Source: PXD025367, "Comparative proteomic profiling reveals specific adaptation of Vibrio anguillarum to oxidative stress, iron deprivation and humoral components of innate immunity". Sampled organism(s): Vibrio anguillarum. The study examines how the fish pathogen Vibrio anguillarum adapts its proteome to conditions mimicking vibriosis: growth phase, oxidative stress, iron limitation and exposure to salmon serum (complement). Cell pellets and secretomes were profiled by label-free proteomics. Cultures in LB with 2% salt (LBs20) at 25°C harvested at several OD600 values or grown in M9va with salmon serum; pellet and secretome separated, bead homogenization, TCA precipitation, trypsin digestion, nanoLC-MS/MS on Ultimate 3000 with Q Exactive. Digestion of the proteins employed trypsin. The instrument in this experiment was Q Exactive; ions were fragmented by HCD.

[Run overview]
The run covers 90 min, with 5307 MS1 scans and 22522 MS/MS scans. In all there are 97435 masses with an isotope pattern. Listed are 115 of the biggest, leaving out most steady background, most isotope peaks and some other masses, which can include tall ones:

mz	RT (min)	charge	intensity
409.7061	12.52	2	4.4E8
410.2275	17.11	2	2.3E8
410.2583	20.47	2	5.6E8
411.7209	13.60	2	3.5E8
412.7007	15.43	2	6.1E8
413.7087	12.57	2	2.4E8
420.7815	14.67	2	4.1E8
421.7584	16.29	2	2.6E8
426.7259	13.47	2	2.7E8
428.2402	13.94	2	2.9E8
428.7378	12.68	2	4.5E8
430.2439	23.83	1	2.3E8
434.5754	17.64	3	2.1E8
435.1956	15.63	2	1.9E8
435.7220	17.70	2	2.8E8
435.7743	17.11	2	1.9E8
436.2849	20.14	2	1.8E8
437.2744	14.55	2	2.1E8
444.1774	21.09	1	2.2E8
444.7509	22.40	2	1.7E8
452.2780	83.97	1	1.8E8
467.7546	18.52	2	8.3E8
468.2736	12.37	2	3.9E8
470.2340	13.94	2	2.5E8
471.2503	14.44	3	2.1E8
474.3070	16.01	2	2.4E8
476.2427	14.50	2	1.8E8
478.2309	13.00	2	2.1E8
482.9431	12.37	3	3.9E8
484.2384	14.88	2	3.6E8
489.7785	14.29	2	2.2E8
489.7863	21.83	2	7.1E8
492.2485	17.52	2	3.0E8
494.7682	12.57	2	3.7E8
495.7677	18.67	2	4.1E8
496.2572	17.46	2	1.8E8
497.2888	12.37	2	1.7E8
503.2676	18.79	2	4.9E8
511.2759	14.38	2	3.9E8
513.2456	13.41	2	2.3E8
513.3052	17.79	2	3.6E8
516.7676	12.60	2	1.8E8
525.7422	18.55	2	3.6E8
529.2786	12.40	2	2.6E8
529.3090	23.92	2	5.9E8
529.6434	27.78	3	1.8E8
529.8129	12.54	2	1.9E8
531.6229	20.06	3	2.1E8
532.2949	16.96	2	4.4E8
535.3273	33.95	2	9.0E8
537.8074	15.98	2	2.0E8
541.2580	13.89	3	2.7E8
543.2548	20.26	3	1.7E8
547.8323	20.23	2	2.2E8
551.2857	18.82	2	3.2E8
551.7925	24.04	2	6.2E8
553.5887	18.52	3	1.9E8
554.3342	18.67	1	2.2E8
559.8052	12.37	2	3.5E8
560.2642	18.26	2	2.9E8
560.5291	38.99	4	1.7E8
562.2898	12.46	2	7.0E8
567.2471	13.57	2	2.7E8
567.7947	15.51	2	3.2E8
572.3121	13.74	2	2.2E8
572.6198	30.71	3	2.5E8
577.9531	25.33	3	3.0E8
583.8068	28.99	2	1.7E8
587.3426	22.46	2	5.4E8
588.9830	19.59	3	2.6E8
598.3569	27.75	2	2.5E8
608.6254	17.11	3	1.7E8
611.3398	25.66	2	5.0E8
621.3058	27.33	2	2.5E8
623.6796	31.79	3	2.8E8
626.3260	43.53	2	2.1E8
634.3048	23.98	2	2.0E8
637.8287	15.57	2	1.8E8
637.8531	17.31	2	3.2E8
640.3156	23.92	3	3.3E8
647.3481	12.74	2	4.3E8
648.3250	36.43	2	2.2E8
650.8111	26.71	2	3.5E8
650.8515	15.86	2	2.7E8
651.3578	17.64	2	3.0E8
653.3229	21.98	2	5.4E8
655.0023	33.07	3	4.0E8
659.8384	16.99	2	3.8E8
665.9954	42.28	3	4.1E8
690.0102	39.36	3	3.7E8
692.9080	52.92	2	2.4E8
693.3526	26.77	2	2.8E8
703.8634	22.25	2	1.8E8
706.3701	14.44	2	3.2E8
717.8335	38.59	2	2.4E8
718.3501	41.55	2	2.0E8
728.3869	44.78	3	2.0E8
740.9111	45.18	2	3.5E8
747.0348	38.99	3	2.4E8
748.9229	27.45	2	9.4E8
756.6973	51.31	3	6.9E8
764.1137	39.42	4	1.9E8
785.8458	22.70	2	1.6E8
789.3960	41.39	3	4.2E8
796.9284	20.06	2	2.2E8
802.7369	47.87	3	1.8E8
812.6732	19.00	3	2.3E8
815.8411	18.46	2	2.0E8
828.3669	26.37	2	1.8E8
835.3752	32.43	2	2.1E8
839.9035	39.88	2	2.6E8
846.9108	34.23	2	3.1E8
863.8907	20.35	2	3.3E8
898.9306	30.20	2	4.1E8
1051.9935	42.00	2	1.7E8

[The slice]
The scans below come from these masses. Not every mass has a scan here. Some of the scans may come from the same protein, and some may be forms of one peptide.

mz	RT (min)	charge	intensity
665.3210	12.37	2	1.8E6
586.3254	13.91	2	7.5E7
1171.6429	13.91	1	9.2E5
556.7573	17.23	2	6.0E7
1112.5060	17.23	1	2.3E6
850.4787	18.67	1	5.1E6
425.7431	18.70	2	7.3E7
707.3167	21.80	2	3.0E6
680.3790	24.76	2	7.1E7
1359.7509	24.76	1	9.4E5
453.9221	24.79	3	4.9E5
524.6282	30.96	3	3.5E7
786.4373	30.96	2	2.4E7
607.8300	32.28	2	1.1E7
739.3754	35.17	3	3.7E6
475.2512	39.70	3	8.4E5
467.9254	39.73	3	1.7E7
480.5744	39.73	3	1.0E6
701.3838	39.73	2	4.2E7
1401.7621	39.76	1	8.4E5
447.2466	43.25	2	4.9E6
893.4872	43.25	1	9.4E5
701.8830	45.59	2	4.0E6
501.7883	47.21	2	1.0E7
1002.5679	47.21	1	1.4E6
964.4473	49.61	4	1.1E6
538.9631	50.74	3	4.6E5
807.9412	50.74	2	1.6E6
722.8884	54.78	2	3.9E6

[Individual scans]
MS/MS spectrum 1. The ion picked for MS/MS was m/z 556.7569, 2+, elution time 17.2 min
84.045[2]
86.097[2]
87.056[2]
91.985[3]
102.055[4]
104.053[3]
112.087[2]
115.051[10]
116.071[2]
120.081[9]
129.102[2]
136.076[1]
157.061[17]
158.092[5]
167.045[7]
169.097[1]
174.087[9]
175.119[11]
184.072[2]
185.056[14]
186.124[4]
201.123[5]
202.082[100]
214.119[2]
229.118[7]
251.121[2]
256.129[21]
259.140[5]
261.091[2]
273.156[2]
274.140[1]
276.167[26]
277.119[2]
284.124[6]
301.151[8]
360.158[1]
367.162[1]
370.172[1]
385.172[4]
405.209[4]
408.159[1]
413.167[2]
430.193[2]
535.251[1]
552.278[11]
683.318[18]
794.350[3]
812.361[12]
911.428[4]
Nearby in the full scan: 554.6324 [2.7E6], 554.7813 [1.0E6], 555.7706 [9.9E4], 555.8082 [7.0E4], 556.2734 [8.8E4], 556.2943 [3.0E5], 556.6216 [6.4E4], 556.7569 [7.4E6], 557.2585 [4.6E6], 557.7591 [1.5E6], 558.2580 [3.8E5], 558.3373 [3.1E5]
Peak labels:
- 175.119: y1
- 276.167: y2
- 405.209: y3
- 552.278: y4
- 683.318: y5
- 812.361: y6
- 911.428: y7
- 202.082: b2
- 301.151: b3
- 430.193: b4
- 158.092: y1-NH3
- 259.140: y2-NH3
- 535.251: y4-NH3
- 794.350: y6-H2O
- 184.072: b2-H2O
- 185.056: b2-NH3
- 284.124: b3-NH3
- 413.167: b4-NH3
- 174.087: a2
- 273.156: a3
- 186.124: NV-CO internal
- 201.123: VE-CO internal
- 214.119: NV internal
- 229.118: VE internal
- 261.091: EM internal
- 277.119: FE internal
- 360.158: VEM internal
- 408.159: EMF internal
- 84.045: immonium E-H2O
- 87.056: immonium N
- 102.055: immonium E
- 104.053: immonium M
- 112.087: immonium R-NH3
- 120.081: immonium F
Candidate peptides:
  SNVEMFETR: 0.99
From: Large ribosomal subunit protein bL9 (rplI, A0A191W131)

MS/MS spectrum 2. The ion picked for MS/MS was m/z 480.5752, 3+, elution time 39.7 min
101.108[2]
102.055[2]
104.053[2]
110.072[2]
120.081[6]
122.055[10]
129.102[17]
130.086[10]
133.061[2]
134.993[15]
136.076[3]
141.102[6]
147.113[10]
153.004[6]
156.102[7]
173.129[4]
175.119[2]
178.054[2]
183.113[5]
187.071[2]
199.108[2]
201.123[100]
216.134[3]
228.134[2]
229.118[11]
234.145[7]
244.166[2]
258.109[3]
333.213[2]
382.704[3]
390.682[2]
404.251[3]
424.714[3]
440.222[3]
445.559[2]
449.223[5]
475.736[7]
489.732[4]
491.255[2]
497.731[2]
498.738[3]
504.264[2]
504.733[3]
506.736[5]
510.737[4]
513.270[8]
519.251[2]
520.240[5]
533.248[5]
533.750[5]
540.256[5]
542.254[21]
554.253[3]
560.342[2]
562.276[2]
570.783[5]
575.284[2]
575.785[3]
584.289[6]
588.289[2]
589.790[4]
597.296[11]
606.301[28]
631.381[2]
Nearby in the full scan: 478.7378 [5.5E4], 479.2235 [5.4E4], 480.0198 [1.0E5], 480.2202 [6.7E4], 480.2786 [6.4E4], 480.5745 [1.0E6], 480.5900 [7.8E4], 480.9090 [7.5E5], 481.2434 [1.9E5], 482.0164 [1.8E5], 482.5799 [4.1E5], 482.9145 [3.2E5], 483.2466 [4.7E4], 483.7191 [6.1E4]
Peak labels:
- 147.113: y1
- 234.145: y2
- 333.213: y3
- 404.251: y4
- 560.342: y6
- 631.381: y7
- 570.783: y12(2+)
- 606.301: y13(2+)
- 229.118: b2
- 129.102: y1-H2O
- 130.086: y1-NH3
- 216.134: y2-H2O
- 597.296: y13-H2O(2+)
- 201.123: a2
- 228.134: AGV internal
- 101.108: immonium K
Candidate peptides:
  DIADAITAAGVAVSK, carrying a calcium ion in place of two protons (+37.947 Da) at an undetermined site: 0.90
From: Large ribosomal subunit protein bL9 (rplI, A0A191W131)

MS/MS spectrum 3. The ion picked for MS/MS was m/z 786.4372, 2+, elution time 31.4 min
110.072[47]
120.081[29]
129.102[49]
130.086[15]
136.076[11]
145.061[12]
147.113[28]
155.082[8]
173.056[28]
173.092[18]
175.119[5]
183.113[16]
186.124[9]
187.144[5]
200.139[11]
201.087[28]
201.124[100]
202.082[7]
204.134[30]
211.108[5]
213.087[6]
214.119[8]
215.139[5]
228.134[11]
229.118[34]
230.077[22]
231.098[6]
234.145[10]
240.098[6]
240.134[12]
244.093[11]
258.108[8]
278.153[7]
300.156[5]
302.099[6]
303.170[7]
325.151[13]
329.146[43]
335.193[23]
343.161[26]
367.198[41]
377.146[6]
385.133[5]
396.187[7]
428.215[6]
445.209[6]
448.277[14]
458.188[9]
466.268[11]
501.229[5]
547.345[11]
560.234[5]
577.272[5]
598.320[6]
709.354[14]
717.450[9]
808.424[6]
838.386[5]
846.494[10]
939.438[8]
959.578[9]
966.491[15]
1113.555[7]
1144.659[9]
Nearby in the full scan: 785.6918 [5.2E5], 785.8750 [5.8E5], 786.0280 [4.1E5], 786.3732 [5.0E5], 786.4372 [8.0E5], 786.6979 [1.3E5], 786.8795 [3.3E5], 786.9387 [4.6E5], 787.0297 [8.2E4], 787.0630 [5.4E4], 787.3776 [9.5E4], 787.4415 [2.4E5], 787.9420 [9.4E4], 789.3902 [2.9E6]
Peak labels:
- 147.113: y1
- 234.145: y2
- 335.193: y3
- 448.277: y4
- 547.345: y5
- 717.450: y7
- 846.494: y8
- 959.578: y9
- 1144.659: y11
- 201.087: b2
- 329.146: b3
- 428.215: b4
- 129.102: y1-H2O
- 130.086: y1-NH3
- 709.354: b7-NH3
- 173.092: a2
- 300.156: EAV internal
Candidate peptides:
  AEQVNALEAVVITSK: 0.99
From: Large ribosomal subunit protein bL9 (rplI, A0A191W131)
Likely interfering peptide: DLNDFGTVNEVYGK [z=2] - y2 204.134, b2 229.118, b3 343.161, y3 367.198, b4 458.188, y4 466.268, y7 808.424, y9 966.491, y10 1113.555

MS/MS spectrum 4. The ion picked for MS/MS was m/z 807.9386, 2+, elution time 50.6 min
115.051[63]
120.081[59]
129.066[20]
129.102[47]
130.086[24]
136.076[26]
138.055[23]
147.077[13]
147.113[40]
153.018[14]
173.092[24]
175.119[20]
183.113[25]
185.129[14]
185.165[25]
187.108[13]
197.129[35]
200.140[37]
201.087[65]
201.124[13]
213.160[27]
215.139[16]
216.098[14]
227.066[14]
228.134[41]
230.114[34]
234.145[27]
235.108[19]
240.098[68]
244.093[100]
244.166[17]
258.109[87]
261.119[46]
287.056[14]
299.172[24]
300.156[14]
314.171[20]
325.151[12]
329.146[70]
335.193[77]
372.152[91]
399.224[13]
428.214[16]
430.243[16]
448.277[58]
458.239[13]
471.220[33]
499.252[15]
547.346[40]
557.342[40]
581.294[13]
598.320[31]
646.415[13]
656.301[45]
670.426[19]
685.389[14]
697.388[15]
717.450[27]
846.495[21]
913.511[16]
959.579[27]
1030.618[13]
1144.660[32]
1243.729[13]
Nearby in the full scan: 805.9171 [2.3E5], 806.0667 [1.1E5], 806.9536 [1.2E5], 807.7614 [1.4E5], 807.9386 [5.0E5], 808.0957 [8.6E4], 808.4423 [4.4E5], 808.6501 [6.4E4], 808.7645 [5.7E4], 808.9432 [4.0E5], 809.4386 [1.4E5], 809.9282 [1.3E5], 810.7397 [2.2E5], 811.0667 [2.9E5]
Relative to scan 3, the neutral mass is about 43.00 Da heavier. Recurring here: scan 3's y2, y3, y4, y5, y7, y8, y9 and y11. Moved by the same mass: that scan's b2 to 244.093, b3 to 372.152, b4 to 471.220.
Peak labels:
- 147.113: y1
- 234.145: y2
- 335.193: y3
- 448.277: y4
- 547.346: y5
- 646.415: y6
- 717.450: y7
- 846.495: y8
- 959.579: y9
- 1030.618: y10
- 1144.660: y11
- 1243.729: y12
- 115.051: b1
- 244.093: b2
- 372.152: b3
- 471.220: b4
- 656.301: b6
- 129.102: y1-H2O
- 130.086: y1-NH3
- 216.098: a2
- 299.172: NAL internal
- 300.156: EAV internal
- 314.171: ALE internal
- 399.224: EAVV internal
- 428.214: NALE internal
Candidate peptides:
  [+43.0058]-AEQVNALEAVVITSK: 0.90
From: Large ribosomal subunit protein bL9 (rplI, A0A191W131)

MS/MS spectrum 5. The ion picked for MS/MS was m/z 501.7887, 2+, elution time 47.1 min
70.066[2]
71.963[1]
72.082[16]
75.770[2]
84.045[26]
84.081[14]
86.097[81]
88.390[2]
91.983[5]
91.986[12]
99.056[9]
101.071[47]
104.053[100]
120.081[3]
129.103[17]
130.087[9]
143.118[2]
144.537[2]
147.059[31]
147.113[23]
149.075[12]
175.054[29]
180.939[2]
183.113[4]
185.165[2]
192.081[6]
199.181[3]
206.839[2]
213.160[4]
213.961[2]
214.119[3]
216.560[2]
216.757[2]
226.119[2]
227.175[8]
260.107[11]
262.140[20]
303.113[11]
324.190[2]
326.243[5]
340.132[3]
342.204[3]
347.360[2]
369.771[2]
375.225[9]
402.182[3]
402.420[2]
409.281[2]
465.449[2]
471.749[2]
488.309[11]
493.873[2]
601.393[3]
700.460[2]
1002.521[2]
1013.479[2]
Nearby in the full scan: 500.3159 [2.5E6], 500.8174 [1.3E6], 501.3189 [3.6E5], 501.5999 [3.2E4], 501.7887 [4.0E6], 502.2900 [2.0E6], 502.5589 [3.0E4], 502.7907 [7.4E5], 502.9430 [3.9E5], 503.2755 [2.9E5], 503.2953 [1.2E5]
Peak labels:
- 147.113: y1
- 262.140: y2
- 375.225: y3
- 488.309: y4
- 601.393: y5
- 700.460: y6
- 175.054: b1
- 303.113: b2
- 402.182: b3
- 129.103: y1-H2O
- 130.087: y1-NH3
- 147.059: a1
- 185.165: VI-CO internal
- 199.181: IL-CO internal
- 213.160: VI internal
- 227.175: IL internal
- 326.243: VIL internal
- 342.204: LLD internal
- 72.082: immonium V
- 84.045: immonium Q-NH3
- 84.081: immonium K-NH3
- 86.097: immonium L/I
- 101.071: immonium Q
- 104.053: immonium M
Candidate peptides:
  [+43.0058]-MQVILLDK: 0.90
From: Large ribosomal subunit protein bL9 (rplI, A0A191W131)

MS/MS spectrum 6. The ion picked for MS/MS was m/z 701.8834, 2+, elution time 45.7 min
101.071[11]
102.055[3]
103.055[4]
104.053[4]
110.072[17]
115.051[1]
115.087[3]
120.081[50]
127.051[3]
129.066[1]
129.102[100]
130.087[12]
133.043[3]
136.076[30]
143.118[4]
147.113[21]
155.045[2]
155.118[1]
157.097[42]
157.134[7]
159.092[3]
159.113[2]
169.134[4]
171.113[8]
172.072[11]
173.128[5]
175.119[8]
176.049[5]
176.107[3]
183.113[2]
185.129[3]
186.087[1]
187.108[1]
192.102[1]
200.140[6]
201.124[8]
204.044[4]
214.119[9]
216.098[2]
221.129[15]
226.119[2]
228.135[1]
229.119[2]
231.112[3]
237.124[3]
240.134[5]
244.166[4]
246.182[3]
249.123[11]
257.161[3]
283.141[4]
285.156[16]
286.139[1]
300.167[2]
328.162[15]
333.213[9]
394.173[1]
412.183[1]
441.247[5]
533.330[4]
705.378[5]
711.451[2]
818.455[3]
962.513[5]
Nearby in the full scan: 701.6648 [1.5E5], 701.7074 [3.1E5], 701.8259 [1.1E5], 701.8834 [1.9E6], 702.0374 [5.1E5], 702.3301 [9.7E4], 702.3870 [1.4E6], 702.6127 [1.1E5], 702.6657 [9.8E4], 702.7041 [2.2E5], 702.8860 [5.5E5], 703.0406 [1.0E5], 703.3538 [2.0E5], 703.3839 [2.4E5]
Peak labels:
- 147.113: y1
- 246.182: y2
- 333.213: y3
- 533.330: y5
- 705.378: y7
- 818.455: y8
- 962.513: y10
- 157.097: b1
- 214.119: b2
- 328.162: b3
- 441.247: b4
- 130.087: y1-NH3
- 129.102: a1
- 300.167: a3
- 143.118: LG-CO internal
- 159.113: VS-CO internal
- 171.113: LG internal
- 172.072: GN internal
- 173.128: SL-CO internal
- 183.113: SL-H2O internal
- 187.108: VS internal
- 200.140: NL-CO internal
- 201.124: SL internal
- 228.135: NL internal
- 285.156: GNL internal
- 286.139: LGD internal
Candidate peptides:
  [+43.0058]-IGNLGSLGDTVSVK: 0.90
From: Large ribosomal subunit protein bL9 (rplI, A0A191W131)

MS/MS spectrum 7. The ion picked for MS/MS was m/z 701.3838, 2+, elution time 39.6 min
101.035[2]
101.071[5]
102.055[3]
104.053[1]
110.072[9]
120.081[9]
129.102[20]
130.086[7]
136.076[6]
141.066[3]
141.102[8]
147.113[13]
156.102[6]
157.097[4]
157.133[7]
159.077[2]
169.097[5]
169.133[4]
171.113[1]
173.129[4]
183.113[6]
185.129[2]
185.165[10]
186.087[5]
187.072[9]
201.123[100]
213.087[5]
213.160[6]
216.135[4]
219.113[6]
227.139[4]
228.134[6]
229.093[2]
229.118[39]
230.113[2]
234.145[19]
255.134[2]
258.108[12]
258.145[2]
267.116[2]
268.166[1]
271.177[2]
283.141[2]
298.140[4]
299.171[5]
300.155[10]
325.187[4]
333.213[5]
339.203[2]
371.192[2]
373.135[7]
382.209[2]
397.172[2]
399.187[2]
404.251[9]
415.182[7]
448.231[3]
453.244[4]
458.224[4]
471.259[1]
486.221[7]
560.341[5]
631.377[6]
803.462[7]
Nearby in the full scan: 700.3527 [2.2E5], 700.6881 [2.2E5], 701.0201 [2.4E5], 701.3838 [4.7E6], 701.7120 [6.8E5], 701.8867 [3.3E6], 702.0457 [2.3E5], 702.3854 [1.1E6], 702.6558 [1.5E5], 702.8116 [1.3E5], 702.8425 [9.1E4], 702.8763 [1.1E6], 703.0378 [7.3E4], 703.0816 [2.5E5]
Relative to scan 2, this peptide measures about 37.95 Da lighter. Shared peaks include that scan's b2, y1, y2, y3, y4, y6 and y7.
Peak labels:
- 147.113: y1
- 234.145: y2
- 333.213: y3
- 404.251: y4
- 560.341: y6
- 631.377: y7
- 803.462: y9
- 229.118: b2
- 300.155: b3
- 415.182: b4
- 486.221: b5
- 129.102: y1-H2O
- 130.086: y1-NH3
- 216.135: y2-H2O
- 397.172: b4-H2O
- 201.123: a2
- 458.224: a5
- 157.097: GV internal
- 157.133: IA-CO internal
- 159.077: AD-CO internal
- 171.113: VA internal
- 185.129: IA internal
- 187.072: AD internal
- 228.134: AGV internal
- 258.108: ADA internal
- 258.145: AVS internal
- 299.171: AAGV internal
- 371.192: IADA internal
Candidate peptides:
  DIADAITAAGVAVSK: 0.99
From: Large ribosomal subunit protein bL9 (rplI, A0A191W131)

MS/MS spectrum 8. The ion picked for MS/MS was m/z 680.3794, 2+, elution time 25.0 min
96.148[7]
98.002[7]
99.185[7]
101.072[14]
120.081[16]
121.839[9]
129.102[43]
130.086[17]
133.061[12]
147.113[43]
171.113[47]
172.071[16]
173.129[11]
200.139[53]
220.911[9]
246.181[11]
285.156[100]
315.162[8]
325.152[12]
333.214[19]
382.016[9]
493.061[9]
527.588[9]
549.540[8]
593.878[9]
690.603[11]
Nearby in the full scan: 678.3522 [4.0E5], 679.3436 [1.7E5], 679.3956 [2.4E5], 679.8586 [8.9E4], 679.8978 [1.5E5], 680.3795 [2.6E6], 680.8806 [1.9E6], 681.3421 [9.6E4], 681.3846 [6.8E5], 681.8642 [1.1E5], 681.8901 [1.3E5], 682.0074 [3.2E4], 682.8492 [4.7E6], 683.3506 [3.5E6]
Against scan 6, the neutral mass is about 43.01 Da lighter. Recurring here: that scan's y1, y2 and y3. Shifted by that mass: that scan's b2 to 171.113, b3 to 285.156.
Peak labels:
- 147.113: y1
- 246.181: y2
- 333.214: y3
- 171.113: b2
- 285.156: b3
- 129.102: y1-H2O
- 130.086: y1-NH3
- 172.071: GN internal
Candidate peptides:
  IGNLGSLGDTVSVK: 0.90
From: Large ribosomal subunit protein bL9 (rplI, A0A191W131)

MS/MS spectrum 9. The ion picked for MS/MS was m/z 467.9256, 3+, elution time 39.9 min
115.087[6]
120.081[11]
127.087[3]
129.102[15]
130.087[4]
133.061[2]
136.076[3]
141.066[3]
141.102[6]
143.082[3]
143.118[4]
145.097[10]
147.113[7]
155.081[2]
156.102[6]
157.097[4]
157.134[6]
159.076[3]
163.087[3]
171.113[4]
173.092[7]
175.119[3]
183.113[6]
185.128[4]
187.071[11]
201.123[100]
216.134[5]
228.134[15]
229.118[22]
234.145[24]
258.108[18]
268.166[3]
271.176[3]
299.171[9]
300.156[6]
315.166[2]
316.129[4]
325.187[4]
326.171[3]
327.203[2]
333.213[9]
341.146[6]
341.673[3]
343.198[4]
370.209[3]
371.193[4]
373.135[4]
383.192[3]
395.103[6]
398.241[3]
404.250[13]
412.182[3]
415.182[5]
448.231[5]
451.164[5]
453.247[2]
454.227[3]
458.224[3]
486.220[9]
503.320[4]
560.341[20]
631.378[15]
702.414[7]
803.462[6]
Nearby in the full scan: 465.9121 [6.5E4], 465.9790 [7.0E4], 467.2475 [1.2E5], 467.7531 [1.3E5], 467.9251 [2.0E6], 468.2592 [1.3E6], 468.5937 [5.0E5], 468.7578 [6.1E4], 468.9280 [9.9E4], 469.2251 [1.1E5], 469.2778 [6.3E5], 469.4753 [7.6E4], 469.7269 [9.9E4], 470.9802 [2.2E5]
Same neutral mass as scan 7, in a different charge state and at about the same time. Recurring here: scan 7's b5, y1, y2, y3, y4, y6, y7 and y9.
Peak labels:
- 147.113: y1
- 234.145: y2
- 333.213: y3
- 404.250: y4
- 503.320: y5
- 560.341: y6
- 631.378: y7
- 702.414: y8
- 803.462: y9
- 229.118: b2
- 300.156: b3
- 415.182: b4
- 486.220: b5
- 129.102: y1-H2O
- 130.087: y1-NH3
- 216.134: y2-H2O
- 343.198: y8-NH3(2+)
- 201.123: a2
- 458.224: a5
- 115.087: AA-CO internal
- 143.082: AA internal
- 143.118: VA-CO internal
- 145.097: TA-CO internal
- 155.081: TA-H2O internal
- 157.097: GV internal
- 157.134: IA-CO internal
- 159.076: AD-CO internal
- 171.113: VA internal
- 173.092: TA internal
- 185.128: IA internal
- 187.071: AD internal
- 228.134: AGV internal
- 258.108: ADA internal
- 299.171: AAGV internal
- 327.203: GVAV internal
- 371.193: IADA internal
Candidate peptides:
  DIADAITAAGVAVSK: 0.99
From: Large ribosomal subunit protein bL9 (rplI, A0A191W131)

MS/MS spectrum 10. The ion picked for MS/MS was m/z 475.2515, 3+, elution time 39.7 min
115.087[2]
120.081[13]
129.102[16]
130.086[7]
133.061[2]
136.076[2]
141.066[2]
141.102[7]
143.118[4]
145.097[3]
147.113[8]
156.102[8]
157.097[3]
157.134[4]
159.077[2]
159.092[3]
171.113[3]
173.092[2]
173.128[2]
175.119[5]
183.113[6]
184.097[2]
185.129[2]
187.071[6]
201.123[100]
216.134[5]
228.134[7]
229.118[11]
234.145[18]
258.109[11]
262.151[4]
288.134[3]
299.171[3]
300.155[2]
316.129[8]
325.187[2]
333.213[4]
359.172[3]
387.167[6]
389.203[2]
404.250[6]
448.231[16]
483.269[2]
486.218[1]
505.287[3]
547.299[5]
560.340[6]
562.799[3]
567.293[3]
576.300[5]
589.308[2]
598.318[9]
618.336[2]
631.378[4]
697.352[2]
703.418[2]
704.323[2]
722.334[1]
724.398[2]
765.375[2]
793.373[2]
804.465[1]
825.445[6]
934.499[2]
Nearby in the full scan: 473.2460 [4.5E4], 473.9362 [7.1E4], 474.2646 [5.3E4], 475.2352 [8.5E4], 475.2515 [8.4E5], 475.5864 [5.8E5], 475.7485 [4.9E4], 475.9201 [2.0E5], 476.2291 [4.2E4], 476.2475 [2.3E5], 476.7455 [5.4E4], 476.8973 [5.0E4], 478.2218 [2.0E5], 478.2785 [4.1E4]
Peak labels: no assignments
Candidate peptides: unassigned

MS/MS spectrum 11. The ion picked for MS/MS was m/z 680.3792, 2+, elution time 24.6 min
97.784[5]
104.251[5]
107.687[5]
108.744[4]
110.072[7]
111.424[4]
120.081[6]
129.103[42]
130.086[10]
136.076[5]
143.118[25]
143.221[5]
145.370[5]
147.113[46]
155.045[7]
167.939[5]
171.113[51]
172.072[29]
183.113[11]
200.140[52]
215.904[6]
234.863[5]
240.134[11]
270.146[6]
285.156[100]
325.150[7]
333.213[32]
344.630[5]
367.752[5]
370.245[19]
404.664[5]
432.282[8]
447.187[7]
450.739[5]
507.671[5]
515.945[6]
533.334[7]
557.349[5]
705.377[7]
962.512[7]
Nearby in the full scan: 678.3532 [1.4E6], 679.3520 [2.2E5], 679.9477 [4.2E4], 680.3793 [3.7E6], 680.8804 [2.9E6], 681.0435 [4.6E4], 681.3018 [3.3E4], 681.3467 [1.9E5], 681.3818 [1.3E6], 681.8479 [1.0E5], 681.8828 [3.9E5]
The same precursor as scan 8 and at about the same time. Recurring here: that scan's b2, b3, y1 and y3.
Peak labels:
- 147.113: y1
- 333.213: y3
- 432.282: y4
- 533.334: y5
- 705.377: y7
- 962.512: y10
- 171.113: b2
- 285.156: b3
- 129.103: y1-H2O
- 130.086: y1-NH3
- 143.118: a2
- 172.072: GN internal
Candidate peptides:
  IGNLGSLGDTVSVK: 0.99
From: Large ribosomal subunit protein bL9 (rplI, A0A191W131)

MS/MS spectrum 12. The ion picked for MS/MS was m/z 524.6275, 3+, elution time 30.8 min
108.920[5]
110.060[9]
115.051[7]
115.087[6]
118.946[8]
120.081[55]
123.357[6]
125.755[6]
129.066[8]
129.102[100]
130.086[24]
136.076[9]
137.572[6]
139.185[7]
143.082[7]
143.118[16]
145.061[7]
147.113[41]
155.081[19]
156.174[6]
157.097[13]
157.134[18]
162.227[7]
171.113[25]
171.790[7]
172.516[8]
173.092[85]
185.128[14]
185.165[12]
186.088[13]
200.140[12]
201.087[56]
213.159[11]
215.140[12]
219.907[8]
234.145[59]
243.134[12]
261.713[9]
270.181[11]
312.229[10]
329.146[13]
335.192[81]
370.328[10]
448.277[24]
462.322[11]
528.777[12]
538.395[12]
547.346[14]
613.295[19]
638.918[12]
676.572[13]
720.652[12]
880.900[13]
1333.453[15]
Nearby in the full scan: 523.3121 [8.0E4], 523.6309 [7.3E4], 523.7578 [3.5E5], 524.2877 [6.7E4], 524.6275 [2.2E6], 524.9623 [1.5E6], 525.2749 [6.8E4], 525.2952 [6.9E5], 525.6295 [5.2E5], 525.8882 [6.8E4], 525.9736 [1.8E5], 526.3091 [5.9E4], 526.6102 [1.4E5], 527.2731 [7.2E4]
Same neutral mass as scan 3, at another charge. The peaks in common include that scan's b2, b3, y1, y2, y3, y4 and y5.
Peak labels:
- 147.113: y1
- 234.145: y2
- 335.192: y3
- 448.277: y4
- 547.346: y5
- 201.087: b2
- 329.146: b3
- 613.295: b6
- 129.102: y1-H2O
- 130.086: y1-NH3
- 173.092: a2
- 143.118: AV-CO internal
- 157.134: AL-CO internal
- 171.113: AV internal
- 185.128: AL internal
- 185.165: VI-CO internal
- 186.088: NA internal
- 213.159: VI internal
- 215.140: IT internal
- 243.134: LE internal
- 270.181: AVV internal
- 312.229: VVI internal
Candidate peptides:
  AEQVNALEAVVITSK: 0.99
From: Large ribosomal subunit protein bL9 (rplI, A0A191W131)

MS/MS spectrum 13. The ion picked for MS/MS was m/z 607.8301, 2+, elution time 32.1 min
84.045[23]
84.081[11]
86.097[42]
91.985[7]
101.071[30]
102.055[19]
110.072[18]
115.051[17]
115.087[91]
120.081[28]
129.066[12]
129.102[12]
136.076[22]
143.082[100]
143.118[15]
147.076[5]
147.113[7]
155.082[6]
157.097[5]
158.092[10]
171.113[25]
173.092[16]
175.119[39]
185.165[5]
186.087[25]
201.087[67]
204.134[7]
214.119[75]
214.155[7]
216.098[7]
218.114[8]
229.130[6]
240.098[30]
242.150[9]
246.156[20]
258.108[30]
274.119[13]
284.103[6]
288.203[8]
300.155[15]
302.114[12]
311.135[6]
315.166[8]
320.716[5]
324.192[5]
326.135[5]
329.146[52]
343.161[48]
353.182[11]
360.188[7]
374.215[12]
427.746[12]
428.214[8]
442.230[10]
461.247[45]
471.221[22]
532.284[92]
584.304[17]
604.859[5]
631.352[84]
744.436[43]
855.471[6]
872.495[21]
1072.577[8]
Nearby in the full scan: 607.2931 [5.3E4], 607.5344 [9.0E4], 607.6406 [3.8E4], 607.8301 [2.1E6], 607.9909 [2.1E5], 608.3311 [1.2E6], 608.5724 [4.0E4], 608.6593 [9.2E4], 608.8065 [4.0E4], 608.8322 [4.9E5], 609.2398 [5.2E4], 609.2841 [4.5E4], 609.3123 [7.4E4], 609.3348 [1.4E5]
Peak labels:
- 175.119: y1
- 246.156: y2
- 374.215: y3
- 461.247: y4
- 532.284: y5
- 631.352: y6
- 744.436: y7
- 872.495: y8
- 1072.577: y10
- 143.082: b1
- 214.119: b2
- 343.161: b3
- 471.221: b4
- 584.304: b5
- 158.092: y1-NH3
- 229.130: y2-NH3
- 855.471: y8-NH3
- 427.746: y8-H2O(2+)
- 115.087: a1
- 315.166: a3
- 143.118: VA-CO internal
- 171.113: VA internal
- 173.092: AE-CO internal
- 201.087: AE internal
- 214.155: QL-CO internal
- 216.098: SQ internal
- 240.098: EQ-H2O internal
- 242.150: QL internal
- 258.108: EQ internal
- 311.135: AEQ-H2O internal
- 329.146: AEQ internal
- 442.230: AEQL internal
- 84.045: immonium E-H2O
- 86.097: immonium L/I
- 101.071: immonium Q
- 102.055: immonium E
Candidate peptides:
  [+43.0058]-VAEQLVASQAR: 0.90
From: Large ribosomal subunit protein bL9 (rplI, A0A191W131)

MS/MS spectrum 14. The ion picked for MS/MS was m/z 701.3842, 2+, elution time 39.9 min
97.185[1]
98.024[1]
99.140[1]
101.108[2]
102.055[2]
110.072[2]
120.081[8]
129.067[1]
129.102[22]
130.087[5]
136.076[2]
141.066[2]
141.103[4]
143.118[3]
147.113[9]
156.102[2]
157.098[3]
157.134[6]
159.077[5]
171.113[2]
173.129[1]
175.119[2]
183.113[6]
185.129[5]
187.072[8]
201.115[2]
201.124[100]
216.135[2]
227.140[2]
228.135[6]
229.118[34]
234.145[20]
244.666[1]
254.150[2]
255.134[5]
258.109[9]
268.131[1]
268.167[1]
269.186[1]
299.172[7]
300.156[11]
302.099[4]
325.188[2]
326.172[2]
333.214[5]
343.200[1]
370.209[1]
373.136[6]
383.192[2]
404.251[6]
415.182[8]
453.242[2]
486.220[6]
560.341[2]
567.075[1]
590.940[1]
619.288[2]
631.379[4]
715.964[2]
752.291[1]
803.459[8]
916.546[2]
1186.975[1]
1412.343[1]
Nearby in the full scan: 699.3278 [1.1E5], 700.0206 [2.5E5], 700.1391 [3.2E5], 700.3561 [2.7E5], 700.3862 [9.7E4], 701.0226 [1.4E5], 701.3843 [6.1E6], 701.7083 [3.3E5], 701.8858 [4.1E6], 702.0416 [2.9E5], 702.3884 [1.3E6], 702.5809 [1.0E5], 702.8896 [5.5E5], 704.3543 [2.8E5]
Same precursor as scan 7 and at about the same time. The peaks in common include scan 7's b5, y1, y2, y3, y4, y6, y7 and y9.
Peak labels:
- 147.113: y1
- 234.145: y2
- 333.214: y3
- 404.251: y4
- 560.341: y6
- 631.379: y7
- 803.459: y9
- 916.546: y10
- 229.118: b2
- 300.156: b3
- 415.182: b4
- 486.220: b5
- 129.102: y1-H2O
- 130.087: y1-NH3
- 216.135: y2-H2O
- 343.200: y8-NH3(2+)
- 201.124: a2
- 129.067: AG internal
- 143.118: VA-CO internal
- 157.098: GV internal
- 157.134: IA-CO internal
- 159.077: AD-CO internal
- 171.113: VA internal
- 185.129: IA internal
- 187.072: AD internal
- 228.135: AGV internal
- 258.109: ADA internal
- 299.172: AAGV internal
- 101.108: immonium K
Candidate peptides:
  DIADAITAAGVAVSK: 0.99
From: Large ribosomal subunit protein bL9 (rplI, A0A191W131)

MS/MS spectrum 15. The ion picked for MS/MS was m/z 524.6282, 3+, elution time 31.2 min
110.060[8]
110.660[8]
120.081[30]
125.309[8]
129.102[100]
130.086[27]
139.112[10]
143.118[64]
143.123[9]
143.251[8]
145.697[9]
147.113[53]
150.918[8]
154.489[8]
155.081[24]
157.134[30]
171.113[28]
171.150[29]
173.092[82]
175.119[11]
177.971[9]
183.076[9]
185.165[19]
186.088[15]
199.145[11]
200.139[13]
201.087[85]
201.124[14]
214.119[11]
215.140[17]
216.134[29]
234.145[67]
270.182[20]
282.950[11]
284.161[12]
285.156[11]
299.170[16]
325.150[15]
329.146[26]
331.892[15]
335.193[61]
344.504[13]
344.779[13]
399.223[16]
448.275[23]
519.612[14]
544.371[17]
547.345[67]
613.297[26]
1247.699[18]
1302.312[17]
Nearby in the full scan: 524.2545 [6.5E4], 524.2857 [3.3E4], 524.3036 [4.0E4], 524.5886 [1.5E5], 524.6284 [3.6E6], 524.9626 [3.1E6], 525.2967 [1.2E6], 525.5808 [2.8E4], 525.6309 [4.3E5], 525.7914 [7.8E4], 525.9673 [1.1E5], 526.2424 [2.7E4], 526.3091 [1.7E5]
The same precursor as scan 12 and at about the same time. Shared peaks include scan 12's b2, b3, b6, y1, y2, y3, y4 and y5.
Peak labels:
- 147.113: y1
- 234.145: y2
- 335.193: y3
- 448.275: y4
- 547.345: y5
- 201.087: b2
- 329.146: b3
- 613.297: b6
- 129.102: y1-H2O
- 130.086: y1-NH3
- 216.134: y2-H2O
- 183.076: b2-H2O
- 173.092: a2
- 143.118: AV-CO internal
- 171.113: AV internal
- 171.150: VV-CO internal
- 186.088: NA internal
- 199.145: VV internal
- 214.119: VN internal
- 215.140: IT internal
- 270.182: AVV internal
- 285.156: VNA internal
- 299.170: NAL internal
- 399.223: EAVV internal
Candidate peptides:
  AEQVNALEAVVITSK: 0.99
From: Large ribosomal subunit protein bL9 (rplI, A0A191W131)

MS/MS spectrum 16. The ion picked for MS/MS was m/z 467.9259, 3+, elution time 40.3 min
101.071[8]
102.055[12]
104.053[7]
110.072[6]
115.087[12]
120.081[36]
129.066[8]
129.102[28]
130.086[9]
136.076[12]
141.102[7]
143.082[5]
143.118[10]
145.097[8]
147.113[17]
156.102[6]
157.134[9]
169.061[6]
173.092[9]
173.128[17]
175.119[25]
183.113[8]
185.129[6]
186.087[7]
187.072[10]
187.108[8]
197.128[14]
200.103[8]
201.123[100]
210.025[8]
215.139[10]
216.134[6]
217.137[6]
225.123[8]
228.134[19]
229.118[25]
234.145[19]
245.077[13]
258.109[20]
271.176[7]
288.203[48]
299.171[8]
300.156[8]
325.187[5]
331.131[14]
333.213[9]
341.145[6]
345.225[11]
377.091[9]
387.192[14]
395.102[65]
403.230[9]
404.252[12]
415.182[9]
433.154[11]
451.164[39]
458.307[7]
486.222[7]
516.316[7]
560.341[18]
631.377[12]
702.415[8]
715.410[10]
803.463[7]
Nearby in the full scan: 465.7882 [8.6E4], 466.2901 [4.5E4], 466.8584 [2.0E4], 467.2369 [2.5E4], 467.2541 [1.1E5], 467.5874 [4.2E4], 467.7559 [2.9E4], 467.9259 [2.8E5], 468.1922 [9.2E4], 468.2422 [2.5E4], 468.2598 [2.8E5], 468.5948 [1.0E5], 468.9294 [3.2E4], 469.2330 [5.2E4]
Same precursor as scan 9 and at about the same time. Shared peaks include that scan's y1, y2, y3, y4, y6, y7, y8 and y9.
Peak labels:
- 147.113: y1
- 234.145: y2
- 333.213: y3
- 404.252: y4
- 560.341: y6
- 631.377: y7
- 702.415: y8
- 803.463: y9
- 229.118: b2
- 300.156: b3
- 415.182: b4
- 486.222: b5
- 129.102: y1-H2O
- 130.086: y1-NH3
- 216.134: y2-H2O
- 201.123: a2
- 200.103: AAG internal
- 228.134: AGV internal
- 258.109: ADA internal
- 299.171: AAGV internal
Candidate peptides:
  DIADAITAAGVAVSK: 0.99
From: Large ribosomal subunit protein bL9 (rplI, A0A191W131)

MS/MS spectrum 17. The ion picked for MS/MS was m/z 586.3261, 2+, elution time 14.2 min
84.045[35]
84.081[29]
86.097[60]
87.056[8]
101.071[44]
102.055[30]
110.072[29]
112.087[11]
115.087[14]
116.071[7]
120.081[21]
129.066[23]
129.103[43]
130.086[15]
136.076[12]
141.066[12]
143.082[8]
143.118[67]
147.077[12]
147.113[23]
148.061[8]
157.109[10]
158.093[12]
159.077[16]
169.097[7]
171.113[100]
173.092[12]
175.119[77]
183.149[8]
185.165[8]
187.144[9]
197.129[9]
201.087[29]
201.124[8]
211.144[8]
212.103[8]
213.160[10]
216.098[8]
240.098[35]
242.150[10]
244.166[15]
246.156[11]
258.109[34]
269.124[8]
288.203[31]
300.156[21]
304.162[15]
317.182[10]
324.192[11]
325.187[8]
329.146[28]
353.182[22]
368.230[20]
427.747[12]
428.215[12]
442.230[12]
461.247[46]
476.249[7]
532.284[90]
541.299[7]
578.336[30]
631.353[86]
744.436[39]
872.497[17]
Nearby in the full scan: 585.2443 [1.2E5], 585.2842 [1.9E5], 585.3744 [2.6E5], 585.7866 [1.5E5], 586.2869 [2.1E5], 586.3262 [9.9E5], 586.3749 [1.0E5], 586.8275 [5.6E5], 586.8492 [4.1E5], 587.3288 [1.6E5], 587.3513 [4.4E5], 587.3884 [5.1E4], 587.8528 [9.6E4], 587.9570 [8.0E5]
Relative to scan 13, the neutral mass is about 43.01 Da lighter. The peaks in common include that scan's y1, y2, y4, y5, y6, y7 and y8. Moved by the same mass: that scan's b2 to 171.113, b3 to 300.156, b4 to 428.215, b5 to 541.299.
Peak labels:
- 175.119: y1
- 246.156: y2
- 461.247: y4
- 532.284: y5
- 631.353: y6
- 744.436: y7
- 872.497: y8
- 171.113: b2
- 300.156: b3
- 428.215: b4
- 541.299: b5
- 157.109: y1-H2O
- 158.093: y1-NH3
- 427.747: y8-H2O(2+)
- 143.118: a2
- 141.066: AS-H2O internal
- 159.077: AS internal
- 173.092: AE-CO internal
- 185.165: LV-CO internal
- 201.087: AE internal
- 213.160: LV internal
- 216.098: SQ internal
- 240.098: EQ-H2O internal
- 242.150: QL internal
- 258.109: EQ internal
- 329.146: AEQ internal
- 442.230: AEQL internal
- 84.045: immonium E-H2O
- 86.097: immonium L/I
- 101.071: immonium Q
- 102.055: immonium E
- 112.087: immonium R-NH3
Candidate peptides:
  VAEQLVASQAR: 0.99
From: Large ribosomal subunit protein bL9 (rplI, A0A191W131)

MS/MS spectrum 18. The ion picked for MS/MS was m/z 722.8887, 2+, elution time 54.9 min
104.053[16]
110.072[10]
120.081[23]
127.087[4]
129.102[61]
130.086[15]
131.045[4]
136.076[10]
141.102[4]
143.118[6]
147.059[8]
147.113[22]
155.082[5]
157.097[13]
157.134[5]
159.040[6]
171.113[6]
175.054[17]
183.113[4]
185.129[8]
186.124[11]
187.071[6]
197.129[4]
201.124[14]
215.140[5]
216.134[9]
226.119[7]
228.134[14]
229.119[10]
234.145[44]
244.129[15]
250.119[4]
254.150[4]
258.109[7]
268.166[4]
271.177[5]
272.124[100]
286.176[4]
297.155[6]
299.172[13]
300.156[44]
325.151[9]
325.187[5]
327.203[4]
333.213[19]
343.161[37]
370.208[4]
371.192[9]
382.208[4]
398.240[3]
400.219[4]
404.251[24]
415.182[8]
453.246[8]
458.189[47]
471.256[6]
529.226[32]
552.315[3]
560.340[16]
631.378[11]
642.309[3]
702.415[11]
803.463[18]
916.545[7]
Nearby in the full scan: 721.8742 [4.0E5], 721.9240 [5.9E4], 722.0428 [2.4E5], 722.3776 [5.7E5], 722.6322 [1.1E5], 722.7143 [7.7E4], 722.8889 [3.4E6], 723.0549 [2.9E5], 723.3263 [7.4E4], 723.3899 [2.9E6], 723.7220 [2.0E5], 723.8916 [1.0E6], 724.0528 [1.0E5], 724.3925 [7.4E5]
Against scan 16, this peptide measures about 43.01 Da heavier. The peaks in common include scan 16's y1, y2, y3, y4, y6, y7, y8 and y9. Shifted by that mass: that scan's b2 to 272.124, b3 to 343.161, b4 to 458.189, b5 to 529.226.
Peak labels:
- 147.113: y1
- 234.145: y2
- 333.213: y3
- 404.251: y4
- 560.340: y6
- 631.378: y7
- 702.415: y8
- 803.463: y9
- 916.545: y10
- 159.040: b1
- 272.124: b2
- 343.161: b3
- 458.189: b4
- 529.226: b5
- 642.309: b6
- 129.102: y1-H2O
- 130.086: y1-NH3
- 216.134: y2-H2O
- 325.151: b3-H2O
- 131.045: a1
- 244.129: a2
- 143.118: VA-CO internal
- 157.097: GV internal
- 157.134: IA-CO internal
- 171.113: VA internal
- 185.129: IA internal
- 187.071: AD internal
- 197.129: IT-H2O internal
- 215.140: IT internal
- 228.134: AGV internal
- 258.109: ADA internal
- 268.166: AIT-H2O internal
- 286.176: AIT internal
- 299.172: AAGV internal
- 300.156: IAD internal
- 327.203: GVAV internal
- 371.192: IADA internal
Candidate peptides:
  [+43.0058]-DIADAITAAGVAVSK: 0.90
From: Large ribosomal subunit protein bL9 (rplI, A0A191W131)

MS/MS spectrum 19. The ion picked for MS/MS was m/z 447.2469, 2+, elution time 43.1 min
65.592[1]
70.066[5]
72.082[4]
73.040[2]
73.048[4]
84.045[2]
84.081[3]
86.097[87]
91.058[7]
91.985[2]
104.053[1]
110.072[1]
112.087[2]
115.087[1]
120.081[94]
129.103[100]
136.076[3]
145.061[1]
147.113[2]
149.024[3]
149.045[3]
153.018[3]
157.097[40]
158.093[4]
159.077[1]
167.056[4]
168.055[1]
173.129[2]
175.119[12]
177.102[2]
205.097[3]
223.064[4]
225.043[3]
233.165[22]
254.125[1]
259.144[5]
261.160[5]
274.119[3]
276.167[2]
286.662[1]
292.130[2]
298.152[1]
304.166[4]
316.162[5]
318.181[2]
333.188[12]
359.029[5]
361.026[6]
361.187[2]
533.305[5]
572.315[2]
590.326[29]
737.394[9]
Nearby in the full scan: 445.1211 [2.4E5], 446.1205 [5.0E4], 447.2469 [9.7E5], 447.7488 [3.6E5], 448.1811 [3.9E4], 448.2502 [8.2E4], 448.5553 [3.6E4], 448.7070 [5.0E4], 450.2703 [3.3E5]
Peak labels:
- 175.119: y1
- 276.167: y2
- 333.188: y3
- 533.305: y5
- 590.326: y6
- 737.394: y7
- 157.097: b1
- 304.166: b2
- 361.187: b3
- 158.093: y1-NH3
- 316.162: y3-NH3
- 572.315: y6-H2O
- 286.662: y6-H2O(2+)
- 129.103: a1
- 145.061: GS internal
- 159.077: GT internal
- 177.102: FG-CO internal
- 205.097: FG internal
- 274.119: FGS-H2O internal
- 292.130: FGS internal
- 86.097: immonium L/I
- 112.087: immonium R-NH3
- 120.081: immonium F
Candidate peptides:
  [+43.0058]-LFGSIGTR: 0.90
From: Large ribosomal subunit protein bL9 (rplI, A0A191W131)

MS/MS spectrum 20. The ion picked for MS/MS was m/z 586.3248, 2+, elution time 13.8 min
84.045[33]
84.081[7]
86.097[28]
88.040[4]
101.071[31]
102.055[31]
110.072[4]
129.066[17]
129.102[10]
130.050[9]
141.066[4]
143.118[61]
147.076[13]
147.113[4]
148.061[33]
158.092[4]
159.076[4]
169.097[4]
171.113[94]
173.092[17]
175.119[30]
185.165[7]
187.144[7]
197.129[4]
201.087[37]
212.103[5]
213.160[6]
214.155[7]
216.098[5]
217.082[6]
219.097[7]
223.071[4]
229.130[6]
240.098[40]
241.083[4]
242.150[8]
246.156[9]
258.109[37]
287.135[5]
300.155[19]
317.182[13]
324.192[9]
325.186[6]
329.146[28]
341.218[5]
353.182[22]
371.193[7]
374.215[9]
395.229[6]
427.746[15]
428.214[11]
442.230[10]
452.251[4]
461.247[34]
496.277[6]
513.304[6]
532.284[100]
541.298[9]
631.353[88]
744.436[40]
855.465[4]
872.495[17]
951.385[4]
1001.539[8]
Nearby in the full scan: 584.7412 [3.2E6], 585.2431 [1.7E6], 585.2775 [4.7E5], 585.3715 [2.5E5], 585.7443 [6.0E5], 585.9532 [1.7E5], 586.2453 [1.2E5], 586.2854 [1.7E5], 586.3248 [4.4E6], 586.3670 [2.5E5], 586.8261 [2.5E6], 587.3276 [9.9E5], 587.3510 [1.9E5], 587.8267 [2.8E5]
The same precursor as scan 17 and at about the same time. The peaks in common include scan 17's b5, y1, y2, y4, y5, y6, y7 and y8.
Peak labels:
- 175.119: y1
- 246.156: y2
- 374.215: y3
- 461.247: y4
- 532.284: y5
- 631.353: y6
- 744.436: y7
- 872.495: y8
- 1001.539: y9
- 171.113: b2
- 300.155: b3
- 428.214: b4
- 541.298: b5
- 158.092: y1-NH3
- 229.130: y2-NH3
- 855.465: y8-NH3
- 427.746: y8-H2O(2+)
- 143.118: a2
- 513.304: a5
- 141.066: AS-H2O internal
- 159.076: AS internal
- 173.092: AE-CO internal
- 185.165: LV-CO internal
- 201.087: AE internal
- 213.160: LV internal
- 214.155: QL-CO internal
- 216.098: SQ internal
- 240.098: EQ-H2O internal
- 242.150: QL internal
- 258.109: EQ internal
- 287.135: ASQ internal
- 329.146: AEQ internal
- 341.218: QLV internal
- 353.182: EQL-H2O internal
- 371.193: EQL internal
- 442.230: AEQL internal
- 84.045: immonium E-H2O
- 86.097: immonium L/I
- 101.071: immonium Q
- 102.055: immonium E
Candidate peptides:
  VAEQLVASQAR: 0.99
From: Large ribosomal subunit protein bL9 (rplI, A0A191W131)

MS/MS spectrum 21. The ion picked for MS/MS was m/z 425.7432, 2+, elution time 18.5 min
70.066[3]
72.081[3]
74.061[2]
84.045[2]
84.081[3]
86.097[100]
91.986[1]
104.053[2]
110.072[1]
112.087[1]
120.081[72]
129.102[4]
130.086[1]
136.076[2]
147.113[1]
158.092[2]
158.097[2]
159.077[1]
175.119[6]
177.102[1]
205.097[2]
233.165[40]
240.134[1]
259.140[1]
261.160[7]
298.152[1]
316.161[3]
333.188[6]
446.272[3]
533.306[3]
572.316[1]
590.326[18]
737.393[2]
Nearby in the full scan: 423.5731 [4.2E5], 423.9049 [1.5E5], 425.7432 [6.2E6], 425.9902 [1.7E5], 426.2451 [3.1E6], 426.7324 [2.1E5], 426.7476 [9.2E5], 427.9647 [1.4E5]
Relative to scan 19, this peptide measures about 43.01 Da lighter. The peaks in common include scan 19's y1, y3, y5, y6 and y7. Shifted by that mass: scan 19's b2 to 261.160.
Peak labels:
- 175.119: y1
- 333.188: y3
- 446.272: y4
- 533.306: y5
- 590.326: y6
- 737.393: y7
- 261.160: b2
- 158.092: y1-NH3
- 259.140: y2-NH3
- 316.161: y3-NH3
- 572.316: y6-H2O
- 233.165: a2
- 159.077: GT internal
- 177.102: FG-CO internal
- 205.097: FG internal
- 74.061: immonium T
- 86.097: immonium L/I
- 112.087: immonium R-NH3
- 120.081: immonium F
Candidate peptides:
  LFGSIGTR: 0.99
From: Large ribosomal subunit protein bL9 (rplI, A0A191W131)

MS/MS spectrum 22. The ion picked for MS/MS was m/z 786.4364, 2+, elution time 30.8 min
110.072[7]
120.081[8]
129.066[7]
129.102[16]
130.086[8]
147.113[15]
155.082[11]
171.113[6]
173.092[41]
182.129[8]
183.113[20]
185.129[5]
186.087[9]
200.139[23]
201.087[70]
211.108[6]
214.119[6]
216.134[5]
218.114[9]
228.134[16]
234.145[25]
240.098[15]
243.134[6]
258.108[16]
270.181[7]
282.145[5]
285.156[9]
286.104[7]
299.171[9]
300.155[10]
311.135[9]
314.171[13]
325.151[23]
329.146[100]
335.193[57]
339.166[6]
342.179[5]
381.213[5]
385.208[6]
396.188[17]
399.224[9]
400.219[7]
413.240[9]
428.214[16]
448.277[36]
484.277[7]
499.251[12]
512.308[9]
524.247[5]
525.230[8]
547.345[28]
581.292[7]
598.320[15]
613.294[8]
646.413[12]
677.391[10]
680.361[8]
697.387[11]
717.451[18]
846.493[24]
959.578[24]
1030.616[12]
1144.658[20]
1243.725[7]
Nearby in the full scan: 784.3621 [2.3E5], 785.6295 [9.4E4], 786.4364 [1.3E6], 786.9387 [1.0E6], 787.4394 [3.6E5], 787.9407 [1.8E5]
Same precursor as scan 3. Shared peaks include that scan's y2, y3, y4, y5, y7, y8, y9 and y11.
Peak labels:
- 147.113: y1
- 234.145: y2
- 335.193: y3
- 448.277: y4
- 547.345: y5
- 646.413: y6
- 717.451: y7
- 846.493: y8
- 959.578: y9
- 1030.616: y10
- 1144.658: y11
- 1243.725: y12
- 201.087: b2
- 329.146: b3
- 428.214: b4
- 613.294: b6
- 129.102: y1-H2O
- 130.086: y1-NH3
- 216.134: y2-H2O
- 677.391: y13-H2O(2+)
- 311.135: b3-H2O
- 524.247: b5-H2O
- 525.230: b5-NH3
- 173.092: a2
- 400.219: a4
- 171.113: AV internal
- 185.129: AL internal
- 186.087: NA internal
- 200.139: QV-CO internal
- 214.119: VN internal
- 228.134: QV internal
- 240.098: EQ-H2O internal
- 243.134: LE internal
- 258.108: EQ internal
- 270.181: AVV internal
- 282.145: EAV-H2O internal
- 285.156: VNA internal
- 299.171: NAL internal
- 300.155: EAV internal
- 314.171: ALE internal
- 342.179: QVN internal
- 385.208: ALEA internal
- 399.224: EAVV internal
- 413.240: LEAV internal
Candidate peptides:
  AEQVNALEAVVITSK: 0.99
From: Large ribosomal subunit protein bL9 (rplI, A0A191W131)

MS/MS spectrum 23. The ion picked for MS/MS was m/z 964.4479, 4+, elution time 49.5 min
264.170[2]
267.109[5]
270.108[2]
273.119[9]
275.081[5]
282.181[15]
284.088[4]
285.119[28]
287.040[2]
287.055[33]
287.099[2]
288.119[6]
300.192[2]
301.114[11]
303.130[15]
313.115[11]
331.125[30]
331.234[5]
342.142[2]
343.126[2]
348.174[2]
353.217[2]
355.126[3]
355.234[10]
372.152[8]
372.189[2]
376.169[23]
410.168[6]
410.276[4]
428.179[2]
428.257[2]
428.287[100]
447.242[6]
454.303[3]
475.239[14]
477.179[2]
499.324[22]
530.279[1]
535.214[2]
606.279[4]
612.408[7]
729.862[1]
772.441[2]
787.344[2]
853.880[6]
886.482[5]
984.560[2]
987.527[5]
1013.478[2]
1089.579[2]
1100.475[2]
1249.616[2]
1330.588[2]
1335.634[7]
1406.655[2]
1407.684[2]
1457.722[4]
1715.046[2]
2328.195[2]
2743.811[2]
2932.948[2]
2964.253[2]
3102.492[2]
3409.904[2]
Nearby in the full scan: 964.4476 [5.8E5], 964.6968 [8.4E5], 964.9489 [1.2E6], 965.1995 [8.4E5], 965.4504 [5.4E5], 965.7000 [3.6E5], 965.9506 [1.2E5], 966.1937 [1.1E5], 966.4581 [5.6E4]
Peak labels: no assignments
Candidate peptides: no peptide assigned

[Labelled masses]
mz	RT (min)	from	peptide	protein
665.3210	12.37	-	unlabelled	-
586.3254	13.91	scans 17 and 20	VAEQLVASQAR	rplI
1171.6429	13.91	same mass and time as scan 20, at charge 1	VAEQLVASQAR	rplI
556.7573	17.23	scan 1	SNVEMFETR	rplI
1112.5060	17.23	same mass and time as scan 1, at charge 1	SNVEMFETR	rplI
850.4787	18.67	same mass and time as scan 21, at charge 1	LFGSIGTR	rplI
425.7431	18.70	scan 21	LFGSIGTR	rplI
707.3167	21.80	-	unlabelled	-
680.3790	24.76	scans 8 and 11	IGNLGSLGDTVSVK	rplI
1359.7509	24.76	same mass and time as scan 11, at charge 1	IGNLGSLGDTVSVK	rplI
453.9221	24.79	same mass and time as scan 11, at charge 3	IGNLGSLGDTVSVK	rplI
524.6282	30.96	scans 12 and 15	AEQVNALEAVVITSK	rplI
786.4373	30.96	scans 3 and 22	AEQVNALEAVVITSK	rplI
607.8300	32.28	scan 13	[+43.0058]-VAEQLVASQAR	rplI
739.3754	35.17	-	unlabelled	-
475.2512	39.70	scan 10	unlabelled	-
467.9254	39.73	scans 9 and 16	DIADAITAAGVAVSK	rplI
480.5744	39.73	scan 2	DIADAITAAGVAVSK with a calcium ion in place of two protons (+37.947 Da); the site is not settled	rplI
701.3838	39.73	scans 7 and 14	DIADAITAAGVAVSK	rplI
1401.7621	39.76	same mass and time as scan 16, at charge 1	DIADAITAAGVAVSK	rplI
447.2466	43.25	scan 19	[+43.0058]-LFGSIGTR	rplI
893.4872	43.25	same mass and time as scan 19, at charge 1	[+43.0058]-LFGSIGTR	rplI
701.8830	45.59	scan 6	[+43.0058]-IGNLGSLGDTVSVK	rplI
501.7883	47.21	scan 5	[+43.0058]-MQVILLDK	rplI
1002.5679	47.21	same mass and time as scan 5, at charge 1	[+43.0058]-MQVILLDK	rplI
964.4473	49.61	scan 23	unlabelled	-
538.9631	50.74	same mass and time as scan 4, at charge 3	[+43.0058]-AEQVNALEAVVITSK	rplI
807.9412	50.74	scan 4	[+43.0058]-AEQVNALEAVVITSK	rplI
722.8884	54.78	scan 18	[+43.0058]-DIADAITAAGVAVSK	rplI

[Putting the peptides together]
- Scans 1, 2, 3, 4, 5, 6, 7, 8, 9, 11, 12, 13, 14, 15, 16, 17, 18, 19, 20, 21 and 22: 7 peptides of Large ribosomal subunit protein bL9 (rplI, A0A191W131). These scans cover residues 1-22, 42-50, 58-83 and 90-112 of its 149 residues.